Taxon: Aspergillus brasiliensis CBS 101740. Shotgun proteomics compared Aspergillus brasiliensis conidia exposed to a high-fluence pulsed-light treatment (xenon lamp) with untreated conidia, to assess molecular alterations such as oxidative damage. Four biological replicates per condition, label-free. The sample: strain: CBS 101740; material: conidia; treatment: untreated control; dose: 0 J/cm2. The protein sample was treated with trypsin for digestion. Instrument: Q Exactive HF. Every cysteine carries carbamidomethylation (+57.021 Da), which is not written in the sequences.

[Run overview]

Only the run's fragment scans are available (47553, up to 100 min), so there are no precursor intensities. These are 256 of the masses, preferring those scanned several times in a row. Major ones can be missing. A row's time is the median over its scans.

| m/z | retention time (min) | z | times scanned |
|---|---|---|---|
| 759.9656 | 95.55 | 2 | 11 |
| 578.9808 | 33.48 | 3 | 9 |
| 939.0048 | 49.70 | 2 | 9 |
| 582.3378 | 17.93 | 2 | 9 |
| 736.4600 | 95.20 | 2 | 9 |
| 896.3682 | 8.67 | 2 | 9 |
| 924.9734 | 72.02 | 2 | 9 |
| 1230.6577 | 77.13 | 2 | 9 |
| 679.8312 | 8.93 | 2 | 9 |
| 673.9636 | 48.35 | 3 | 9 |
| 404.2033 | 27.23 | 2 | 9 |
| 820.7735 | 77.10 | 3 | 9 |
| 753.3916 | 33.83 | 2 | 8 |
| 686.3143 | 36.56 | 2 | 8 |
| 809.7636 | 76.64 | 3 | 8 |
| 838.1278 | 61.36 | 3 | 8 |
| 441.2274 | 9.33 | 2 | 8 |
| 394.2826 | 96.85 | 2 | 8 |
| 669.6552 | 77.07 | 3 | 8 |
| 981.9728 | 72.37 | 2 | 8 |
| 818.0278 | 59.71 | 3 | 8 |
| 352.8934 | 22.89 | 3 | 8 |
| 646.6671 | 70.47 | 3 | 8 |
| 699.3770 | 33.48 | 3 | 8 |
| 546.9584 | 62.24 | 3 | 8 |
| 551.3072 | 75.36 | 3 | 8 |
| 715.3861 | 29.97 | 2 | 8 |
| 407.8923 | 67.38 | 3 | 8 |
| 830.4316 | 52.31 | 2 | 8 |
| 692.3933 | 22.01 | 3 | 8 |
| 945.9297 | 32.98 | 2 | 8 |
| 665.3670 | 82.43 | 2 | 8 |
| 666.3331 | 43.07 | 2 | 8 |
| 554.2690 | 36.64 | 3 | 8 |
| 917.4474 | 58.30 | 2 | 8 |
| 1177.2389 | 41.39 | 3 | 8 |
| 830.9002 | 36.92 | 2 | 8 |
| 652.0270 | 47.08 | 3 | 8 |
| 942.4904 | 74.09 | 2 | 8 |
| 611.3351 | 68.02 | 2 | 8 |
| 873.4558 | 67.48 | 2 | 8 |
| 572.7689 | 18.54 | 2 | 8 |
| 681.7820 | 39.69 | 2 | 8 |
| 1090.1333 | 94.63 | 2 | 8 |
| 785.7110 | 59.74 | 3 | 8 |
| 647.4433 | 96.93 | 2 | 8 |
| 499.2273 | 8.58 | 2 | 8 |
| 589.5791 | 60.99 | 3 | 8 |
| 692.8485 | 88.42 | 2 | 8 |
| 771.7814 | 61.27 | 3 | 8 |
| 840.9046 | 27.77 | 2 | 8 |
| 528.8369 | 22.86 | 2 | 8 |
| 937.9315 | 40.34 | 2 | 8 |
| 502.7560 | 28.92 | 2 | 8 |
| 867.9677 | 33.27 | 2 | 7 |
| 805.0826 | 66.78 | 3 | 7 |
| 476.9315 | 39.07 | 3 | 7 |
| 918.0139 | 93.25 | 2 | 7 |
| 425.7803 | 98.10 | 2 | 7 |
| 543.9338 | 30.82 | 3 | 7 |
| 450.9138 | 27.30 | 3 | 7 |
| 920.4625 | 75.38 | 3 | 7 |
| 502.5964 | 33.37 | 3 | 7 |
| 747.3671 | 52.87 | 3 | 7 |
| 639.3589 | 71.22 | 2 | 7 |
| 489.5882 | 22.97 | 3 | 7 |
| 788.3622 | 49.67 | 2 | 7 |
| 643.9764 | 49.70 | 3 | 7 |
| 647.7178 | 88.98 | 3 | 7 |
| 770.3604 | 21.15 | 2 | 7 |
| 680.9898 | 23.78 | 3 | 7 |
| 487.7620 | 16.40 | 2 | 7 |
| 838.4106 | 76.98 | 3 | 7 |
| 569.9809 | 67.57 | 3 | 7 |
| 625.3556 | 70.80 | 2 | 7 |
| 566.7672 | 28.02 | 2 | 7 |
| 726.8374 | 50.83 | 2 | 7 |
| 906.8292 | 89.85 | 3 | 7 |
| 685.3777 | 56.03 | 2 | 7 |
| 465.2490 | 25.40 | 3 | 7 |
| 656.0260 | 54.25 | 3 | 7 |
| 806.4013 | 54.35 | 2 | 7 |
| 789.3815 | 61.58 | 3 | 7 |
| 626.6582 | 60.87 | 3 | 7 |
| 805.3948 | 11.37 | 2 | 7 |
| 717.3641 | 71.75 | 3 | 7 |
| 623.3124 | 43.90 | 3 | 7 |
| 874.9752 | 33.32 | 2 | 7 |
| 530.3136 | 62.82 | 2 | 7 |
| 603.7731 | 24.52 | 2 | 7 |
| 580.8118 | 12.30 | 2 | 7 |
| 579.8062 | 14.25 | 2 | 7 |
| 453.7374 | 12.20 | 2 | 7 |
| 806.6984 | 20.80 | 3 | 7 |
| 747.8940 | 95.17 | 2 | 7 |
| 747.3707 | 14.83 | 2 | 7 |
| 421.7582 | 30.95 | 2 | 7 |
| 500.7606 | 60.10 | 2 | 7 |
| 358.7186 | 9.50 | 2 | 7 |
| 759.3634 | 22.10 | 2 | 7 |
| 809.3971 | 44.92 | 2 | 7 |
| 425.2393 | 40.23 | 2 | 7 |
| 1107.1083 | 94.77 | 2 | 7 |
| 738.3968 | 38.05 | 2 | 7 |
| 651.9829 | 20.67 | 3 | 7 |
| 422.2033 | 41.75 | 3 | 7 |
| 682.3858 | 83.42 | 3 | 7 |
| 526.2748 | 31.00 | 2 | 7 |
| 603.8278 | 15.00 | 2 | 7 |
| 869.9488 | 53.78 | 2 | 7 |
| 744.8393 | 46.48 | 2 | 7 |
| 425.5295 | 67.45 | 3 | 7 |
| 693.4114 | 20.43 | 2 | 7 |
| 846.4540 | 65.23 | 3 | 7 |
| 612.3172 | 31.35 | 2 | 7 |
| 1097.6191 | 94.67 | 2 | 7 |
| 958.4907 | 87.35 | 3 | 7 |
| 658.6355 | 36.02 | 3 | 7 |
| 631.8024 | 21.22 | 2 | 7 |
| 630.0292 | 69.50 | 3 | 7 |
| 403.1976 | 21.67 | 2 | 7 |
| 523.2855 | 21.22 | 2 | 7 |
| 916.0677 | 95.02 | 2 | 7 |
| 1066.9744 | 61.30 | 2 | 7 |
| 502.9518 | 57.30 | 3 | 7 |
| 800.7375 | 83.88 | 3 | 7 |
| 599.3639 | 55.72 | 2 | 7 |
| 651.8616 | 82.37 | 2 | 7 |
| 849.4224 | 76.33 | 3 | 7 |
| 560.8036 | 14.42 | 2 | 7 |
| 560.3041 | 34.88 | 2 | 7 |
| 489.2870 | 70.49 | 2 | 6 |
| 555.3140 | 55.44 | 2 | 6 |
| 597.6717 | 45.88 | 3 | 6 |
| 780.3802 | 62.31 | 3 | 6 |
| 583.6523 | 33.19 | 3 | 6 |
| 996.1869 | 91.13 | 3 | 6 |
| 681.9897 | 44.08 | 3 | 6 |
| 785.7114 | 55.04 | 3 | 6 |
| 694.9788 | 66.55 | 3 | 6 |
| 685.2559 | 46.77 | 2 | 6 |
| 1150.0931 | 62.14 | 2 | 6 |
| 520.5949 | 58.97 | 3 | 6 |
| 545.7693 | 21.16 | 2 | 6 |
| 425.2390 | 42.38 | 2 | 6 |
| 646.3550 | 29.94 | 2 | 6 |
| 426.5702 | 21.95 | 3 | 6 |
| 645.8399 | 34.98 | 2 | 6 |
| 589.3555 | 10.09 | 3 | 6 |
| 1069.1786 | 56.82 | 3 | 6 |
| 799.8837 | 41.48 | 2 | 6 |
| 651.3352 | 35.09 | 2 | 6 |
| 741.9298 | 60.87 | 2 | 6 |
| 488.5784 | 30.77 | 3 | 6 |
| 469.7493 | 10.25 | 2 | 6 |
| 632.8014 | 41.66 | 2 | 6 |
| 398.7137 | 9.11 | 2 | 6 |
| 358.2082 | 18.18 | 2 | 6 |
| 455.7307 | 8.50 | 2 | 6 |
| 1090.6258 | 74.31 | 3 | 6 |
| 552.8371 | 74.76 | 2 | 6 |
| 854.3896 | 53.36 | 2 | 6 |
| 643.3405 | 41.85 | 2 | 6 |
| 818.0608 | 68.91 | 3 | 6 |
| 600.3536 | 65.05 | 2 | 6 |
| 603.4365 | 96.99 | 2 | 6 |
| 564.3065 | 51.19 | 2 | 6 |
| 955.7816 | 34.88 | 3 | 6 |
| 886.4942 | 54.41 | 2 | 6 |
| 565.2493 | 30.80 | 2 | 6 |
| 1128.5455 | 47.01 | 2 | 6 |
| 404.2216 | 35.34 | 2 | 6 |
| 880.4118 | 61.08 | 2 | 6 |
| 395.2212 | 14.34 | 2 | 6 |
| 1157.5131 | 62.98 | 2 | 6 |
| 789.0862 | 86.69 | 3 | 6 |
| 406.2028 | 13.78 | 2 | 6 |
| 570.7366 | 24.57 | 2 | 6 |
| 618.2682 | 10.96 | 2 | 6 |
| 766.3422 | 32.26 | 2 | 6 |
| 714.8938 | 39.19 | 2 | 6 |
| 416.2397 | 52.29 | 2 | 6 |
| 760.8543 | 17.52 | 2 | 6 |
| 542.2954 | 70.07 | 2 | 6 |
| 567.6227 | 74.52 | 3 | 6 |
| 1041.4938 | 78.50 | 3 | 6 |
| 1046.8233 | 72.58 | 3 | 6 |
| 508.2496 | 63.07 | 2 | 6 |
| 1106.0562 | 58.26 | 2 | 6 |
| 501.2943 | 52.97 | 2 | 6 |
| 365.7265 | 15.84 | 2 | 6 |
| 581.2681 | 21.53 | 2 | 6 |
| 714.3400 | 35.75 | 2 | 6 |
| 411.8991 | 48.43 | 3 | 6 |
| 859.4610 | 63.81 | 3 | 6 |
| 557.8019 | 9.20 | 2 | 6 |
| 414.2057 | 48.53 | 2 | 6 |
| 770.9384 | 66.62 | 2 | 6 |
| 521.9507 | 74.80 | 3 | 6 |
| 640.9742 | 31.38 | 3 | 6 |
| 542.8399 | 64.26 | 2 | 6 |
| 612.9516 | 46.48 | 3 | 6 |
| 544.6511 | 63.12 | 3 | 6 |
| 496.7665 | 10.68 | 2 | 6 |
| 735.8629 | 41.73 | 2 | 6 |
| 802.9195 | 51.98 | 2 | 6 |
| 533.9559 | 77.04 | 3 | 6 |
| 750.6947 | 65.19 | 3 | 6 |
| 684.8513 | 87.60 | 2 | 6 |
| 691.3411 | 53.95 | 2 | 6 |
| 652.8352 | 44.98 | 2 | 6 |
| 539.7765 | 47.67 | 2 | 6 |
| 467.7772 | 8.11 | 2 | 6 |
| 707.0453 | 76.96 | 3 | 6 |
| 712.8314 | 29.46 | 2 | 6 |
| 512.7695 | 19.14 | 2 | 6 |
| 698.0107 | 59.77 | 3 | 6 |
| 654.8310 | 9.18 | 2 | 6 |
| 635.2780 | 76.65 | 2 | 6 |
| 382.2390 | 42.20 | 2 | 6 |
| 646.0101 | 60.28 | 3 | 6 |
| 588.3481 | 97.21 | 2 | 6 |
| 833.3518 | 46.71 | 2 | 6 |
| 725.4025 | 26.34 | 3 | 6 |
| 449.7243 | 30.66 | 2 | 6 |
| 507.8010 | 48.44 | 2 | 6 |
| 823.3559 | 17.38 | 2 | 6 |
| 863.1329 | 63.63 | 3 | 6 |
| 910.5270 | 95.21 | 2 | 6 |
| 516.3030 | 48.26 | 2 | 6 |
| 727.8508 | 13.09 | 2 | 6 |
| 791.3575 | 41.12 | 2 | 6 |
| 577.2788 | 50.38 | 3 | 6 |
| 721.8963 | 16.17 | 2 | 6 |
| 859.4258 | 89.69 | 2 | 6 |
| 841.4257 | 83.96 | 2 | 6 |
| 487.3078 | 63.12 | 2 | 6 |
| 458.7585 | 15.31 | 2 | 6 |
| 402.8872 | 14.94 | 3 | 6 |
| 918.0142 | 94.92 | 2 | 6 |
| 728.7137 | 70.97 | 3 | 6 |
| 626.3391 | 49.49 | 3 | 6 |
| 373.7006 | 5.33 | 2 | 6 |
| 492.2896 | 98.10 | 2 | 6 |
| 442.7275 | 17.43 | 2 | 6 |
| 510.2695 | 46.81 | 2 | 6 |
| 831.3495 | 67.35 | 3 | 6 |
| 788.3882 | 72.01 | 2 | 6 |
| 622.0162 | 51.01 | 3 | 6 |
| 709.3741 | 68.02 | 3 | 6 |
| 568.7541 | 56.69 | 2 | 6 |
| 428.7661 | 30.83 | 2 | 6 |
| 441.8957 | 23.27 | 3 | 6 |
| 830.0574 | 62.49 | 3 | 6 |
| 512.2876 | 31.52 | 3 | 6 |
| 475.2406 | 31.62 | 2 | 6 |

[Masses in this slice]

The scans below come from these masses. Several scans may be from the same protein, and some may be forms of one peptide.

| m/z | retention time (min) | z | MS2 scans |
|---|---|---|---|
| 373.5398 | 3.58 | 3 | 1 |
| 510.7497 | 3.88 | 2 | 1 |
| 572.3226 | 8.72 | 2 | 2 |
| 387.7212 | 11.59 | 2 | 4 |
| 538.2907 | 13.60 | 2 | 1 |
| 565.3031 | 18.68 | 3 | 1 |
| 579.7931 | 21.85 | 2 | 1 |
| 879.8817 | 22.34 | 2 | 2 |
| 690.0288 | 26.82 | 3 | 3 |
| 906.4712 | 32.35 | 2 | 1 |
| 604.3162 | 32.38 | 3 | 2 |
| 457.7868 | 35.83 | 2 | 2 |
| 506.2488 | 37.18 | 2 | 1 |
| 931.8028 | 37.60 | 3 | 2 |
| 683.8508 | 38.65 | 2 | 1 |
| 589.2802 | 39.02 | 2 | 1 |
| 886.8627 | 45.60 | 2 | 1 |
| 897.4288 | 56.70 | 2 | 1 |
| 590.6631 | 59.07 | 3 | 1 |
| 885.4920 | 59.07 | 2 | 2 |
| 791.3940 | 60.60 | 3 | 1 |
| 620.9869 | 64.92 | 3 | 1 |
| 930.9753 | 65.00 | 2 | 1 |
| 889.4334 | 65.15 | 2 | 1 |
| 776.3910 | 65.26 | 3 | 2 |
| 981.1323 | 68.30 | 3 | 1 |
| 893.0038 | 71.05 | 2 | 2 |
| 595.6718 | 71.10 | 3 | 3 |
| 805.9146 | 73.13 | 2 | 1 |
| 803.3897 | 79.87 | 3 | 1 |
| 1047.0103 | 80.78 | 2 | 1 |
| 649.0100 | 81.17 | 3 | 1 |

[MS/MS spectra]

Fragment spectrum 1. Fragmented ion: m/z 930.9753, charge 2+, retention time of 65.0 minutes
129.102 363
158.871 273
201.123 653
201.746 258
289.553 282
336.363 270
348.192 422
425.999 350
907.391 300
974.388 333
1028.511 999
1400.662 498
What it could be:
- SIFLGTVDPHSDFANLK 0.90
Protein: Alanine--tRNA ligase (ALA1, A0A1L9UII1)
Matched peaks: 129.102 (y1-H2O+) | 201.123 (b2+) | 348.192 (b3+) | 1028.511 (y9+) | 1400.662 (y13+)

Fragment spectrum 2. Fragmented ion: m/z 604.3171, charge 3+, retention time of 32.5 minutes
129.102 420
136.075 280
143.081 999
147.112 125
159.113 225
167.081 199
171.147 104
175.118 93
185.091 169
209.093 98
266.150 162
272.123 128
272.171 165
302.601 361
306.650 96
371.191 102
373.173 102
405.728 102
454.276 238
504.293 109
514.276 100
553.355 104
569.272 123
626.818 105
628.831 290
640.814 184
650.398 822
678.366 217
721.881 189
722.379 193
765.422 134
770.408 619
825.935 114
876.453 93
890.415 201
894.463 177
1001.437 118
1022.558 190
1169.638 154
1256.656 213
What it could be:
- AAEPSVSFKEDPVGHIK 0.99
Protein: Calnexin (ASPBRDRAFT_27695, A0A1L9USY7)
Matched peaks: 129.102 (y1-H2O+) | 143.081 (b2+) | 147.112 (y1+) | 167.081 (int(PS-H2O)) | 185.091 (int(PS)) | 272.123 (b3+) | 371.191 (int(PSVS)) | 373.173 (int(KED)) | 454.276 (y4+) | 504.293 (int(PVGHI)) | 628.831 (y11++) | 650.398 (y6+) | 678.366 (y12++) | 721.881 (y13++) | 722.379 (y13++ 13C) | 765.422 (y7+) | 770.408 (y14++) | 876.453 (y8-H2O+) | 894.463 (y8+) | 1022.558 (y9+) | 1256.656 (y11+)

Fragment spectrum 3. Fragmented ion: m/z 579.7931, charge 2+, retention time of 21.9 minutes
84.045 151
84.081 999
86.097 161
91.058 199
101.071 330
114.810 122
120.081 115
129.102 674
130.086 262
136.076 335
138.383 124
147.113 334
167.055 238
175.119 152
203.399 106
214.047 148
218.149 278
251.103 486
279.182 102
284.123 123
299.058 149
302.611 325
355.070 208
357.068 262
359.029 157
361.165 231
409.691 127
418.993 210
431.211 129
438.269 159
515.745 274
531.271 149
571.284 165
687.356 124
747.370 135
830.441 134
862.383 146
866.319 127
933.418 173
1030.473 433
What it could be:
- KPADWVDEAK 0.99
Protein: Calnexin (ASPBRDRAFT_27695, A0A1L9USY7)
Matched peaks: 84.045 (imm E-H2O) | 84.081 (imm K-NH3) | 129.102 (y1-H2O+) | 130.086 (y1-NH3+) | 147.113 (y1+) | 218.149 (y2+) | 279.182 (b3-H2O+) | 284.123 (int(PAD)) | 515.745 (y9++) | 571.284 (parent-NH3++) | 747.370 (y6+) | 862.383 (y7+) | 933.418 (y8+) | 1030.473 (y9+)

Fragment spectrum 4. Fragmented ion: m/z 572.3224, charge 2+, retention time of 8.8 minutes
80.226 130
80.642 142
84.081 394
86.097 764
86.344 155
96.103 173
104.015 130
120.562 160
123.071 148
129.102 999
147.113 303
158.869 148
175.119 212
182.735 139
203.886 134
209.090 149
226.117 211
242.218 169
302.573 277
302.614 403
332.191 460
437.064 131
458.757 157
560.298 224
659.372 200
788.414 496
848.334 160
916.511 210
What it could be:
- INKEVIDGQK 0.99
Protein: Alanine--tRNA ligase (ALA1, A0A1L9UII1)
Matched peaks: 84.081 (imm K-NH3) | 86.097 (imm L/I) | 129.102 (y1-H2O+) | 147.113 (y1+) | 332.191 (y3+) | 458.757 (y8++) | 560.298 (y5+) | 659.372 (y6+) | 788.414 (y7+) | 916.511 (y8+)

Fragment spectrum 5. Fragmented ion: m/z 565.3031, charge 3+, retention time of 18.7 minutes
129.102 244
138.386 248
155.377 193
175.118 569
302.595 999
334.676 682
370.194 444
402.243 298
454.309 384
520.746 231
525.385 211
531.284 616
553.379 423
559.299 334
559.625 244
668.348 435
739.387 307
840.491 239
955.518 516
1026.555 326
What it could be:
- RIIAVTGEDAHEVQR 0.99
Protein: Alanine--tRNA ligase (ALA1, A0A1L9UII1)
Matched peaks: 175.118 (y1+) | 334.676 (y5++) | 370.194 (y6++) | 402.243 (y3+) | 454.309 (b4+) | 520.746 (y9++) | 525.385 (a5+) | 531.284 (y4+) | 553.379 (b5+) | 559.299 (parent-H2O+++) | 559.625 (parent-NH3+++) | 668.348 (y5+) | 739.387 (y6+) | 840.491 (b8+) | 955.518 (b9+) | 1026.555 (b10+)

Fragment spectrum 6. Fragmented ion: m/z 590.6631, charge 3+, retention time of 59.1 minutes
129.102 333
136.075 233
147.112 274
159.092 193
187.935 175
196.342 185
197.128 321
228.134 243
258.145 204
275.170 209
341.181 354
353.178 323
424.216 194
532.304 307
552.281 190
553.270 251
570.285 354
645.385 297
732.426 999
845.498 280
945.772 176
What it could be:
- QIQAELNQLSISAVQK 0.90
Protein: Alanine--tRNA ligase (ALA1, A0A1L9UII1)
Matched peaks: 129.102 (y1-H2O+) | 147.112 (y1+) | 228.134 (int(LN)) | 258.145 (y2-NH3+) | 275.170 (y2+) | 353.178 (b3-NH3+) | 424.216 (b4-NH3+) | 532.304 (y5+) | 552.281 (b5-H2O+) | 553.270 (b5-NH3+) | 570.285 (b5+) | 645.385 (y6+) | 732.426 (y7+) | 845.498 (y8+)

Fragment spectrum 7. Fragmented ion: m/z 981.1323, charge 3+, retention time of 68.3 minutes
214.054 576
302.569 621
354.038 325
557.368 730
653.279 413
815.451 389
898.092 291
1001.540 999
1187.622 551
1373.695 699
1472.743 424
What it could be:
- KEDSKSEEDWAYVGEWSVEEPTVLK picked at isotope +1 0.90
Protein: Calnexin (ASPBRDRAFT_27695, A0A1L9USY7)
Matched peaks: 557.368 (y5+) | 653.279 (b11++) | 815.451 (y7+) | 1001.540 (y9+) | 1187.622 (y10+) | 1373.695 (y12+) | 1472.743 (y13+)

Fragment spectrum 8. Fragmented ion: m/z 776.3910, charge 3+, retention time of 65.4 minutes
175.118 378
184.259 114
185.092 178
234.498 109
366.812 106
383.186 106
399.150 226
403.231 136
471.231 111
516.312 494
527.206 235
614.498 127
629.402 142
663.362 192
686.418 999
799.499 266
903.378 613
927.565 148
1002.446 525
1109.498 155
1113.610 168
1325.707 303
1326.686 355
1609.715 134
What it could be:
- VFHSSTDEVPDGEQLGIILDR 0.99
Protein: Alanine--tRNA ligase (ALA1, A0A1L9UII1)
Matched peaks: 175.118 (y1+) | 399.150 (int(PDGE)) | 403.231 (y3+) | 471.231 (b4+) | 516.312 (y4+) | 527.206 (int(PDGEQ)) | 629.402 (y5+) | 663.362 (y12++) | 686.418 (y6+) | 799.499 (y7+) | 903.378 (b8+) | 927.565 (y8+) | 1002.446 (b9+) | 1113.610 (y10+) | 1325.707 (y12+)

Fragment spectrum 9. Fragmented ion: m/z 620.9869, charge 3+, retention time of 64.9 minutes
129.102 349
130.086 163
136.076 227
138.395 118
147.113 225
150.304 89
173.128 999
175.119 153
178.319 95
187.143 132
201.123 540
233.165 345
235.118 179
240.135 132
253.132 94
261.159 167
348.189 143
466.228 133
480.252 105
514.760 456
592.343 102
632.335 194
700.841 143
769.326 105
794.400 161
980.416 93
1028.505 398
Same neutral mass as scan 1, at another charge and at about the same time. The peaks in common include scan 1's b2+, b3+ and y9+.
What it could be:
- SIFLGTVDPHSDFANLK 0.99
Protein: Alanine--tRNA ligase (ALA1, A0A1L9UII1)
Matched peaks: 129.102 (y1-H2O+) | 130.086 (y1-NH3+) | 147.113 (y1+) | 173.128 (a2+) | 201.123 (b2+) | 233.165 (int(IF-CO)) | 235.118 (int(PH)) | 261.159 (int(IF)) | 348.189 (b3+) | 466.228 (y8++) | 514.760 (y9++) | 592.343 (y5+) | 700.841 (y13++) | 794.400 (y7+) | 1028.505 (y9+)

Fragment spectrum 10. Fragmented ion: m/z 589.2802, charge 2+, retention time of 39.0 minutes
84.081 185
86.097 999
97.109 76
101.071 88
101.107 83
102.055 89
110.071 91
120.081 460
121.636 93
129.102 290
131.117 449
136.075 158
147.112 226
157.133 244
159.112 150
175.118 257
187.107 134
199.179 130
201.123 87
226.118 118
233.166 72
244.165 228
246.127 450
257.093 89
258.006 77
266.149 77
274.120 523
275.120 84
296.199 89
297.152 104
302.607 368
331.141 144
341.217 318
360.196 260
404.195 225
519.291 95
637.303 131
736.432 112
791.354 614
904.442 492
What it could be: not identified

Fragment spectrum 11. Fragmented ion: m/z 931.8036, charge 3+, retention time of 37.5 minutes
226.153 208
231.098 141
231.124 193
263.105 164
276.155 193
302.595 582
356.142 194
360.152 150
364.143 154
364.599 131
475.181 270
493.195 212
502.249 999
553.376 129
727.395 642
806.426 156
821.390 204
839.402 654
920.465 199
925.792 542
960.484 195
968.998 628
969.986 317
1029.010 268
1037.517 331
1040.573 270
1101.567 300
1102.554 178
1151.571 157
What it could be:
- ETFDVKHPVELAEEEANKPKPEEK 0.90
Protein: Calnexin (ASPBRDRAFT_27695, A0A1L9USY7)
Matched peaks: 226.153 (int(KP)) | 231.098 (b2+) | 276.155 (y2+) | 356.142 (int(PEE)) | 360.152 (b3-H2O+) | 475.181 (b4-H2O+) | 493.195 (b4+) | 502.249 (y4+) | 727.395 (y6+) | 806.426 (y14++) | 839.402 (b7-H2O+) | 920.465 (y16++) | 925.792 (parent-H2O+++) | 960.484 (y17-NH3++) | 968.998 (y17++) | 1029.010 (y18-NH3++) | 1037.517 (y18++) | 1040.573 (y9+) | 1101.567 (y19++)

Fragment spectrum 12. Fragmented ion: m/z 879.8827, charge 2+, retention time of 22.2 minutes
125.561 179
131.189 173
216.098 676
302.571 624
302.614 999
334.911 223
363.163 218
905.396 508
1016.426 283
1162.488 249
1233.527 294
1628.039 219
What it could be:
- TNFYAEQGGQENDTGK 0.90
Protein: Alanine--tRNA ligase (ALA1, A0A1L9UII1)
Matched peaks: 216.098 (b2+) | 363.163 (b3+) | 905.396 (y9+) | 1016.426 (y10-NH3+) | 1162.488 (y11+) | 1233.527 (y12+)

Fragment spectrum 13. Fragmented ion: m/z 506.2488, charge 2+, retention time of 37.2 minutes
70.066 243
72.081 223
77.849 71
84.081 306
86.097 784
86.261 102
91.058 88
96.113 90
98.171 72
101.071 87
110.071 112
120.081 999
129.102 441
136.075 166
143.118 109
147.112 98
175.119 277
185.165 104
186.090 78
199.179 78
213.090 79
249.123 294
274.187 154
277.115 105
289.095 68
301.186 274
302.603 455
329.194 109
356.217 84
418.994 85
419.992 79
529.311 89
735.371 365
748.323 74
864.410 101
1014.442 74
What it could be:
- FEGFQEVR 0.65
- another sequence or form 0.35
Protein: RRM domain-containing protein (ASPBRDRAFT_33466, A0A1L9U926), if the peptide is right
Matched peaks: 72.081 (imm V) | 101.071 (imm Q) | 120.081 (imm F) | 175.119 (y1+) | 249.123 (a2+) | 274.187 (y2+) | 277.115 (b2+) | 735.371 (y6+) | 864.410 (y7+)

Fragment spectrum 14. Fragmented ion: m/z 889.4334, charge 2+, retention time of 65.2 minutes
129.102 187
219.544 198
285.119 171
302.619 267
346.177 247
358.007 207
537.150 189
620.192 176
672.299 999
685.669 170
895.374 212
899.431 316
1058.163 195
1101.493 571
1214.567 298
What it could be:
- TLMFAISDGAVPNNDGR 0.90
Protein: Alanine--tRNA ligase (ALA1, A0A1L9UII1)
Matched peaks: 346.177 (b3+) | 672.299 (y6+) | 899.431 (y9+) | 1101.493 (y11+) | 1214.567 (y12+)

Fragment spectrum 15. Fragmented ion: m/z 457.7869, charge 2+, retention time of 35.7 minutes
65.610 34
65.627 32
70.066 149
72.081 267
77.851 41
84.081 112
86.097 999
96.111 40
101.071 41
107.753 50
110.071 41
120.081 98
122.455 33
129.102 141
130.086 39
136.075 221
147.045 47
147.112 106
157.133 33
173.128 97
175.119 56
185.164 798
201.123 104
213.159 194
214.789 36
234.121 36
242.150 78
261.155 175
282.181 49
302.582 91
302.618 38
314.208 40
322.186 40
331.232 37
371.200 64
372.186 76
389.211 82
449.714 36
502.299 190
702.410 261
What it could be:
- LVSILQNK 0.99
Protein: Alanine--tRNA ligase (ALA1, A0A1L9UII1)
Matched peaks: 72.081 (imm V) | 84.081 (imm K-NH3) | 86.097 (imm L/I) | 101.071 (imm Q) | 129.102 (y1-H2O+) | 130.086 (y1-NH3+) | 147.112 (y1+) | 173.128 (int(SI-CO)) | 185.164 (a2+) | 201.123 (int(SI)) | 213.159 (b2+) | 242.150 (int(LQ)) | 261.155 (y2+) | 282.181 (b3-H2O+) | 314.208 (int(SIL)) | 371.200 (y3-H2O+) | 372.186 (y3-NH3+) | 389.211 (y3+) | 502.299 (y4+) | 702.410 (y6+)

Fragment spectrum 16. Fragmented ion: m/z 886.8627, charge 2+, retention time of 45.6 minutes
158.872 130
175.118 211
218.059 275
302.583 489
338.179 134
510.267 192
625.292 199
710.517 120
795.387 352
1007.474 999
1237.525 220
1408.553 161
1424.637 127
What it could be:
- GCFGNDDPDGIDTAYR 0.99
Protein: Alanine--tRNA ligase (ALA1, A0A1L9UII1)
Matched peaks: 175.118 (y1+) | 218.059 (b2+) | 338.179 (y2+) | 510.267 (y4+) | 625.292 (y5+) | 795.387 (y7+) | 1007.474 (y9+) | 1237.525 (y11+)

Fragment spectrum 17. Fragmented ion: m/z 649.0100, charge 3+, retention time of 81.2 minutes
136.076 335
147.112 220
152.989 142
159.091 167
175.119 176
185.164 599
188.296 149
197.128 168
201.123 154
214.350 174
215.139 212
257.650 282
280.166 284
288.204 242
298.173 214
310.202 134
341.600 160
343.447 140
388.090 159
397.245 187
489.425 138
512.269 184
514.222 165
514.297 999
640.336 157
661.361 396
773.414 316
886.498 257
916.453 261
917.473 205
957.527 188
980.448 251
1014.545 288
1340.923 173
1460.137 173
What it could be:
- IVPTVVDQLGDM(+15.99)FPELR 0.90
Protein: Alanine--tRNA ligase (ALA1, A0A1L9UII1)
Matched peaks: 175.119 (y1+) | 185.164 (a2+) | 257.650 (y4++) | 280.166 (int(VPT-H2O)) | 288.204 (y2+) | 298.173 (int(VPT)) | 397.245 (int(VPTV)) | 512.269 (int(PTVVD)) | 514.297 (y4+) | 661.361 (y5+) | 916.453 (y16++) | 980.448 (y8+)

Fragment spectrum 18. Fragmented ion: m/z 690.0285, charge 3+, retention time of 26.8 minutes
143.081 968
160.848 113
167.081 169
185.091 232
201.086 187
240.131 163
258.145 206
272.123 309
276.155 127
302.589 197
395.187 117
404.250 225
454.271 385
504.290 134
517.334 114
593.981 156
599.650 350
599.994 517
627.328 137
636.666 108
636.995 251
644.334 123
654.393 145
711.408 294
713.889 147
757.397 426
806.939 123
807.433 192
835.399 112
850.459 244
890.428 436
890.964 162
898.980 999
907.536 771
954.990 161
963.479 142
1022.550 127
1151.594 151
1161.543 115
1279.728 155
Against scan 2, this peptide measures about 257.13 Da heavier. Shared peaks include that scan's b2+ and b3+. Shifted by that mass, divided by the ion's charge: scan 2's y1+ to 404.250 (y3+ here), y4+ to 711.408 (y6+ here), y6+ to 907.536 (y8+ here), y8+ to 1151.594 (y10+ here), y11++ to 757.397 (y13++ here).
What it could be:
- AAEPSVSFKEDPVGHIKEK 0.99
Protein: Calnexin (ASPBRDRAFT_27695, A0A1L9USY7)
Matched peaks: 143.081 (b2+) | 167.081 (int(PS-H2O)) | 185.091 (int(PS)) | 201.086 (int(AE)) | 258.145 (y2-H2O+) | 272.123 (b3+) | 276.155 (y2+) | 404.250 (y3+) | 454.271 (y8++) | 504.290 (int(PVGHI)) | 517.334 (y4+) | 654.393 (y5+) | 711.408 (y6+) | 713.889 (y12++) | 757.397 (y13++) | 806.939 (y14++) | 807.433 (y14++ 13C) | 850.459 (y15++) | 898.980 (y16++) | 907.536 (y8+) | 954.990 (y17-NH3++) | 1151.594 (y10+) | 1161.543 (b11+)

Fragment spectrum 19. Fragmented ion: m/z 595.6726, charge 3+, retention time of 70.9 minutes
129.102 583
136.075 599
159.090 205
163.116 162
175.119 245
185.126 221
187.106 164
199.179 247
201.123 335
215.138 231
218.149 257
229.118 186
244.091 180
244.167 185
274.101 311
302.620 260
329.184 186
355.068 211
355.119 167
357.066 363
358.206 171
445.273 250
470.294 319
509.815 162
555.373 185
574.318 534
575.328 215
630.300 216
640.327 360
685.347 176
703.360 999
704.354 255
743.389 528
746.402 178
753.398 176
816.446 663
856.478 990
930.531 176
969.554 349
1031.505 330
What it could be:
- TGDIKDLIILEEGGIAK 0.99
Protein: Alanine--tRNA ligase (ALA1, A0A1L9UII1)
Matched peaks: 129.102 (y1-H2O+) | 185.126 (int(IA)) | 201.123 (y2-NH3+) | 218.149 (y2+) | 229.118 (int(DI)) | 244.091 (int(EGG)) | 274.101 (b3+) | 445.273 (y5+) | 470.294 (int(IKDL)) | 574.318 (y6+) | 630.300 (b6+) | 685.347 (y7-H2O+) | 703.360 (y7+) | 743.389 (b7+) | 816.446 (y8+) | 856.478 (b8+) | 969.554 (b9+)

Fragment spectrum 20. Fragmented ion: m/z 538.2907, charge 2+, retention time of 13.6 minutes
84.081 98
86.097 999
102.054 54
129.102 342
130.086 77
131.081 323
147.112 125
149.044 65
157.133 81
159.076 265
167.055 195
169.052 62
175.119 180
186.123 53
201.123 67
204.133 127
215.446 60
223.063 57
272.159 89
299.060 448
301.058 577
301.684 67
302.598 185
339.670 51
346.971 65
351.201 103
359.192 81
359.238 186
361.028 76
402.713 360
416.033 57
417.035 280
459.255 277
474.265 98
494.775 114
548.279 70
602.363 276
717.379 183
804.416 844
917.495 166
What it could be:
- SAISDKDLAR 0.99
Protein: Alanine--tRNA ligase (ALA1, A0A1L9UII1)
Matched peaks: 84.081 (imm K-NH3) | 86.097 (imm L/I) | 131.081 (a2+) | 159.076 (b2+) | 175.119 (y1+) | 201.123 (int(IS)) | 272.159 (b3+) | 301.684 (y5++) | 359.192 (b4+) | 359.238 (y3+) | 402.713 (y7++) | 459.255 (y8++) | 474.265 (y4+) | 494.775 (y9++) | 602.363 (y5+) | 717.379 (y6+) | 804.416 (y7+) | 917.495 (y8+)

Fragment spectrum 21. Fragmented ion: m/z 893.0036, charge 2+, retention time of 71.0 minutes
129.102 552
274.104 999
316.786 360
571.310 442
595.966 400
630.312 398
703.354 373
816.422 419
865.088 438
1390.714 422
Same neutral mass as scan 19, at another charge and at about the same time. Shared peaks include that scan's b3+, b6+ and y7+.
What it could be:
- TGDIKDLIILEEGGIAK 0.60
- another sequence or form 0.40
Protein: Alanine--tRNA ligase (ALA1, A0A1L9UII1), if the peptide is right
Matched peaks: 129.102 (y1-H2O+) | 274.104 (b3+) | 630.312 (b6+) | 703.354 (y7+)

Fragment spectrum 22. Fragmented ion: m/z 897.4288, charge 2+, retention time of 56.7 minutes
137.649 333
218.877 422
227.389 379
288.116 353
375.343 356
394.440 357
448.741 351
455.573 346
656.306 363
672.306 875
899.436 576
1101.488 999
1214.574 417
Relative to scan 14, this peptide measures about 15.99 Da heavier. Recurring here: scan 14's y6+, y9+, y11+ and y12+.
What it could be:
- TLM(+15.99)FAISDGAVPNNDGR 0.90
Protein: Alanine--tRNA ligase (ALA1, A0A1L9UII1)
Matched peaks: 672.306 (y6+) | 899.436 (y9+) | 1101.488 (y11+) | 1214.574 (y12+)

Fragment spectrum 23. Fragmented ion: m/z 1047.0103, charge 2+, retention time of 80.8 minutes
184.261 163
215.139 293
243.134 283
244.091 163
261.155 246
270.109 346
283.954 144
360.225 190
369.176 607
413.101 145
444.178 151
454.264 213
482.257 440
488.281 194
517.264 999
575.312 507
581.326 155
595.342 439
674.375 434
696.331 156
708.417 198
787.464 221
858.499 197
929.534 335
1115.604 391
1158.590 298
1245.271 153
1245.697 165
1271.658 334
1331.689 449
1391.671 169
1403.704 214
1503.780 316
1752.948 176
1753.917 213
What it could be:
- SSSEAGATASEWAAIVSGAVGGK 0.99
Protein: Alanine--tRNA ligase (ALA1, A0A1L9UII1)
Matched peaks: 244.091 (b3-H2O+) | 261.155 (y3+) | 360.225 (y4+) | 488.281 (y6+) | 575.312 (y7+) | 674.375 (y8+) | 787.464 (y9+) | 858.499 (y10+) | 929.534 (y11+) | 1331.689 (y14+) | 1503.780 (y16+)

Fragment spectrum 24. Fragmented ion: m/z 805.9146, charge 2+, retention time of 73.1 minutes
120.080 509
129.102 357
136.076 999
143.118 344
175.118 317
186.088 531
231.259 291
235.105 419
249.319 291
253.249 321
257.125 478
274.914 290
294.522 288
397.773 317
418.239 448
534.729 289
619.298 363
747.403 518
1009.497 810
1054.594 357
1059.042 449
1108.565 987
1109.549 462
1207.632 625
What it could be:
- GQAFVVFDTVEAATR 0.99
Protein: RRM domain-containing protein (ASPBRDRAFT_33466, A0A1L9U926)
Matched peaks: 120.080 (imm F) | 175.118 (y1+) | 186.088 (b2+) | 257.125 (b3+) | 418.239 (y4+) | 747.403 (y7+) | 1009.497 (y9+) | 1108.565 (y10+) | 1207.632 (y11+)

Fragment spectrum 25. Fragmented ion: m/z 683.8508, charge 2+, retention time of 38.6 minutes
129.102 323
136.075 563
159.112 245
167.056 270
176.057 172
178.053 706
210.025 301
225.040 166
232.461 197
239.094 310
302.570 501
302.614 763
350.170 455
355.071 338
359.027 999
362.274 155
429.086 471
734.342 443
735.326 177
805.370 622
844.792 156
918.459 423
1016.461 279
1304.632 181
What it could be:
- SVYVLAASTDQGR 0.90
Protein: Alanine--tRNA ligase (ALA1, A0A1L9UII1)
Matched peaks: 136.075 (imm Y) | 159.112 (a2+) | 350.170 (b3+) | 734.342 (y7+) | 805.370 (y8+) | 918.459 (y9+)

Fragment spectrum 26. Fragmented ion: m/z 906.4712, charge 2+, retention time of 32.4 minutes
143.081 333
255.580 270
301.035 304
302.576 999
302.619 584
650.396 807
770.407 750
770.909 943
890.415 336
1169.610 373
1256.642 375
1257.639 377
What it could be:
- AAEPSVSFKEDPVGHIK picked at isotope +1 0.90
Protein: Calnexin (ASPBRDRAFT_27695, A0A1L9USY7)
Matched peaks: 143.081 (b2+) | 650.396 (y6+) | 770.407 (y14++) | 770.909 (y14++ 13C) | 1169.610 (y10+) | 1256.642 (y11+) | 1257.639 (y11+ 13C)

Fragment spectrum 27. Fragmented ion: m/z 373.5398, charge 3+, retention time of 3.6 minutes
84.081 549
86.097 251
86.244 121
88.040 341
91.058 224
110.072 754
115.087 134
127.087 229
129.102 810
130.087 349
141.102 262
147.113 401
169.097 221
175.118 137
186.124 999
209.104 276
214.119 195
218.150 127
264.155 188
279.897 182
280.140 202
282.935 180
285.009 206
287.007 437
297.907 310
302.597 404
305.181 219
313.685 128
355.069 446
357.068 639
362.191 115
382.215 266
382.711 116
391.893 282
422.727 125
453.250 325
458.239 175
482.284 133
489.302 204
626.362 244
What it could be:
- NVAAHHAISAK 0.99
Protein: Calnexin (ASPBRDRAFT_27695, A0A1L9USY7)
Matched peaks: 84.081 (imm K-NH3) | 86.097 (imm L/I) | 110.072 (imm H) | 129.102 (y1-H2O+) | 130.087 (y1-NH3+) | 147.113 (y1+) | 186.124 (a2+) | 214.119 (b2+) | 218.150 (y2+) | 280.140 (int(AAH)) | 305.181 (y3+) | 313.685 (y6++) | 382.215 (y7++) | 453.250 (y9++) | 489.302 (y5+) | 626.362 (y6+)

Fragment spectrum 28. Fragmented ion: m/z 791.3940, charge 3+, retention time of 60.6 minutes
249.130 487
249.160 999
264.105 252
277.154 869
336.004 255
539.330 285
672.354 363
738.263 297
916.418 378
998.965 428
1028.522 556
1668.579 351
What it could be:
- LYVTYFEGNKEGGLEPDLEAK 0.60
- another sequence or form 0.40
Protein: Alanine--tRNA ligase (ALA1, A0A1L9UII1), if the peptide is right
Matched peaks: 249.160 (a2+) | 277.154 (b2+) | 672.354 (y6+) | 998.965 (y18++) | 1028.522 (y10+)

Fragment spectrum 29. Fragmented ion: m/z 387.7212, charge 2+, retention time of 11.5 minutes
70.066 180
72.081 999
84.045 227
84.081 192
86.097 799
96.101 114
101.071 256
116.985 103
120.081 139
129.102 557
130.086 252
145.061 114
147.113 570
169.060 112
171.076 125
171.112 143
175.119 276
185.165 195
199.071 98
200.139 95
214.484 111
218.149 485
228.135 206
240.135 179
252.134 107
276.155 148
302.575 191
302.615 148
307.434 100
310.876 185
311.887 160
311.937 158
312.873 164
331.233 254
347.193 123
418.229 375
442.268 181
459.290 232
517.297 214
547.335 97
What it could be:
- GSLVAAEK 0.95
Protein: Alanine--tRNA ligase (ALA1, A0A1L9UII1)
Matched peaks: 72.081 (imm V) | 84.045 (imm E-H2O) | 84.081 (imm K-NH3) | 86.097 (imm L/I) | 129.102 (y1-H2O+) | 130.086 (y1-NH3+) | 145.061 (b2+) | 147.113 (y1+) | 171.112 (int(VA)) | 240.135 (b3-H2O+) | 276.155 (y2+) | 347.193 (y3+) | 418.229 (y4+) | 517.297 (y5+)

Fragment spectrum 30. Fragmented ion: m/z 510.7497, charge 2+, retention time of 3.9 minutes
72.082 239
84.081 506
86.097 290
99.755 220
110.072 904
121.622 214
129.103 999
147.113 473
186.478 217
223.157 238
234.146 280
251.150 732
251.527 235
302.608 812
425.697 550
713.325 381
What it could be:
- VAHGCYVSK 0.90
Protein: Alanine--tRNA ligase (ALA1, A0A1L9UII1)
Matched peaks: 72.082 (imm V) | 84.081 (imm K-NH3) | 110.072 (imm H) | 129.103 (y1-H2O+) | 147.113 (y1+) | 234.146 (y2+) | 425.697 (y7++) | 713.325 (y6+)

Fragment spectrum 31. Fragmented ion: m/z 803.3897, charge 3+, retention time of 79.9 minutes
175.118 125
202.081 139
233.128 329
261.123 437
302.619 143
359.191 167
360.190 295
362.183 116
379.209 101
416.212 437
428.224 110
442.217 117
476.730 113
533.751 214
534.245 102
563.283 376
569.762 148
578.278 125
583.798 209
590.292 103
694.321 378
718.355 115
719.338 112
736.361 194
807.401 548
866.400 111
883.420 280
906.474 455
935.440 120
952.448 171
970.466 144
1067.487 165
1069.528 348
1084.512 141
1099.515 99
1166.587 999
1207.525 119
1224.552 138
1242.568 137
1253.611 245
What it could be:
- QLHLDEFSNASPYVIMFGPDK 0.99
Protein: Calnexin (ASPBRDRAFT_27695, A0A1L9USY7)
Matched peaks: 202.081 (int(SN)) | 233.128 (int(PY-CO)) | 261.123 (int(PY)) | 359.191 (y3+) | 360.190 (int(PYV)) | 362.183 (b3-NH3+) | 379.209 (b3+) | 416.212 (y4+) | 442.217 (b7++) | 476.730 (b8-H2O++) | 533.751 (b9-H2O++) | 534.245 (b9-NH3++) | 563.283 (y5+) | 569.762 (b10-NH3++) | 578.278 (b10++) | 583.798 (y10++) | 590.292 (b5-NH3+) | 694.321 (y6+) | 718.355 (b6-H2O+) | 719.338 (b6-NH3+) | 736.361 (b6+) | 807.401 (y7+) | 866.400 (b7-NH3+) | 883.420 (b7+) | 906.474 (y8+) | 952.448 (b8-H2O+) | 970.466 (b8+) | 1067.487 (b9-NH3+) | 1069.528 (y9+) | 1084.512 (b9+) | 1166.587 (y10+) | 1224.552 (b11-H2O+) | 1242.568 (b11+) | 1253.611 (y11+)

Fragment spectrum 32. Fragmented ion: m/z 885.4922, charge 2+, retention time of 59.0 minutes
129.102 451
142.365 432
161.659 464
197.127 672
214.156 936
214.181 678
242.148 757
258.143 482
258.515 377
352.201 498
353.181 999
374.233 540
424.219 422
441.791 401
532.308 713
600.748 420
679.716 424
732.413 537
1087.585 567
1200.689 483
What it could be:
- QIQAELNQLSISAVQK 0.90
Protein: Alanine--tRNA ligase (ALA1, A0A1L9UII1)
Matched peaks: 129.102 (y1-H2O+) | 214.156 (a2+) | 242.148 (b2+) | 258.143 (y2-NH3+) | 352.201 (b3-H2O+) | 353.181 (b3-NH3+) | 374.233 (y3+) | 424.219 (b4-NH3+) | 532.308 (y5+) | 732.413 (y7+) | 1087.585 (y10+) | 1200.689 (y11+)

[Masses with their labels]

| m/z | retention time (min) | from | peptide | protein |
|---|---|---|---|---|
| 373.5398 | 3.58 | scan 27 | NVAAHHAISAK | Calnexin (A0A1L9USY7) |
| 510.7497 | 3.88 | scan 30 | VAHGCYVSK | ALA1 |
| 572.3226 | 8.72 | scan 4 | INKEVIDGQK | ALA1 |
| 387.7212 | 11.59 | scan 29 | GSLVAAEK | ALA1 |
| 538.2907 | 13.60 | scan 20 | SAISDKDLAR | ALA1 |
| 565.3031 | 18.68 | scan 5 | RIIAVTGEDAHEVQR | ALA1 |
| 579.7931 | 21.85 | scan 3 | KPADWVDEAK | Calnexin (A0A1L9USY7) |
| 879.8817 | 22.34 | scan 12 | TNFYAEQGGQENDTGK | ALA1 |
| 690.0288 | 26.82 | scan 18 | AAEPSVSFKEDPVGHIKEK | Calnexin (A0A1L9USY7) |
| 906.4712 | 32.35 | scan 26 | AAEPSVSFKEDPVGHIK picked at isotope +1 | Calnexin (A0A1L9USY7) |
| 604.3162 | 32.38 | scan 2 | AAEPSVSFKEDPVGHIK | Calnexin (A0A1L9USY7) |
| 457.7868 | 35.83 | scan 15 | LVSILQNK | ALA1 |
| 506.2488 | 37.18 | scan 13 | FEGFQEVR (uncertain) | RRM domain-containing protein (A0A1L9U926), if the peptide is right |
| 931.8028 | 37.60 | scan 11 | ETFDVKHPVELAEEEANKPKPEEK | Calnexin (A0A1L9USY7) |
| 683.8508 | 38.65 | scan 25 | SVYVLAASTDQGR | ALA1 |
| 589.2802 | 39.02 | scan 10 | unknown | - |
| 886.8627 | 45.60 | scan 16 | GCFGNDDPDGIDTAYR | ALA1 |
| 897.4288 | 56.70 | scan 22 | TLM(+15.99)FAISDGAVPNNDGR | ALA1 |
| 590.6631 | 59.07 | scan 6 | QIQAELNQLSISAVQK | ALA1 |
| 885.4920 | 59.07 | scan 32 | QIQAELNQLSISAVQK | ALA1 |
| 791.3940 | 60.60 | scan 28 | LYVTYFEGNKEGGLEPDLEAK (uncertain) | ALA1, if the peptide is right |
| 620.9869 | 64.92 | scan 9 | SIFLGTVDPHSDFANLK | ALA1 |
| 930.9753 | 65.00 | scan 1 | SIFLGTVDPHSDFANLK | ALA1 |
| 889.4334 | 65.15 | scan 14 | TLMFAISDGAVPNNDGR | ALA1 |
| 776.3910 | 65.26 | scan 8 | VFHSSTDEVPDGEQLGIILDR | ALA1 |
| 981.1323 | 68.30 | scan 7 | KEDSKSEEDWAYVGEWSVEEPTVLK picked at isotope +1 | Calnexin (A0A1L9USY7) |
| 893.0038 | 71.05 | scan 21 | TGDIKDLIILEEGGIAK (uncertain) | ALA1, if the peptide is right |
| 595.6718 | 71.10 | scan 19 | TGDIKDLIILEEGGIAK | ALA1 |
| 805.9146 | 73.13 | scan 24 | GQAFVVFDTVEAATR | RRM domain-containing protein (A0A1L9U926) |
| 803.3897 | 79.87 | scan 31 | QLHLDEFSNASPYVIMFGPDK | Calnexin (A0A1L9USY7) |
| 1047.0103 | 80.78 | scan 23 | SSSEAGATASEWAAIVSGAVGGK | ALA1 |
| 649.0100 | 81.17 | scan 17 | IVPTVVDQLGDM(+15.99)FPELR | ALA1 |

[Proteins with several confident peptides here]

- Scans 1, 4, 5, 6, 8, 9, 12, 14, 15, 16, 17, 19, 20, 22, 23, 25, 29, 30 and 32: 16 peptides of Alanine--tRNA ligase (ALA1, A0A1L9UII1). These scans cover residues 115-131, 311-318, 345-360, 368-384, 414-430, 572-608, 684-691, 700-709, 789-805, 809-823, 850-865, 875-884 and 941-985 of its 1019 residues. Scans 21 and 28 may belong here too.
- Scans 2, 3, 7, 11, 18, 26, 27 and 31: 7 peptides of Calnexin (ASPBRDRAFT_27695, A0A1L9USY7). These scans cover residues 69-93, 105-115, 156-176, 262-271 and 432-474 of its 564 residues.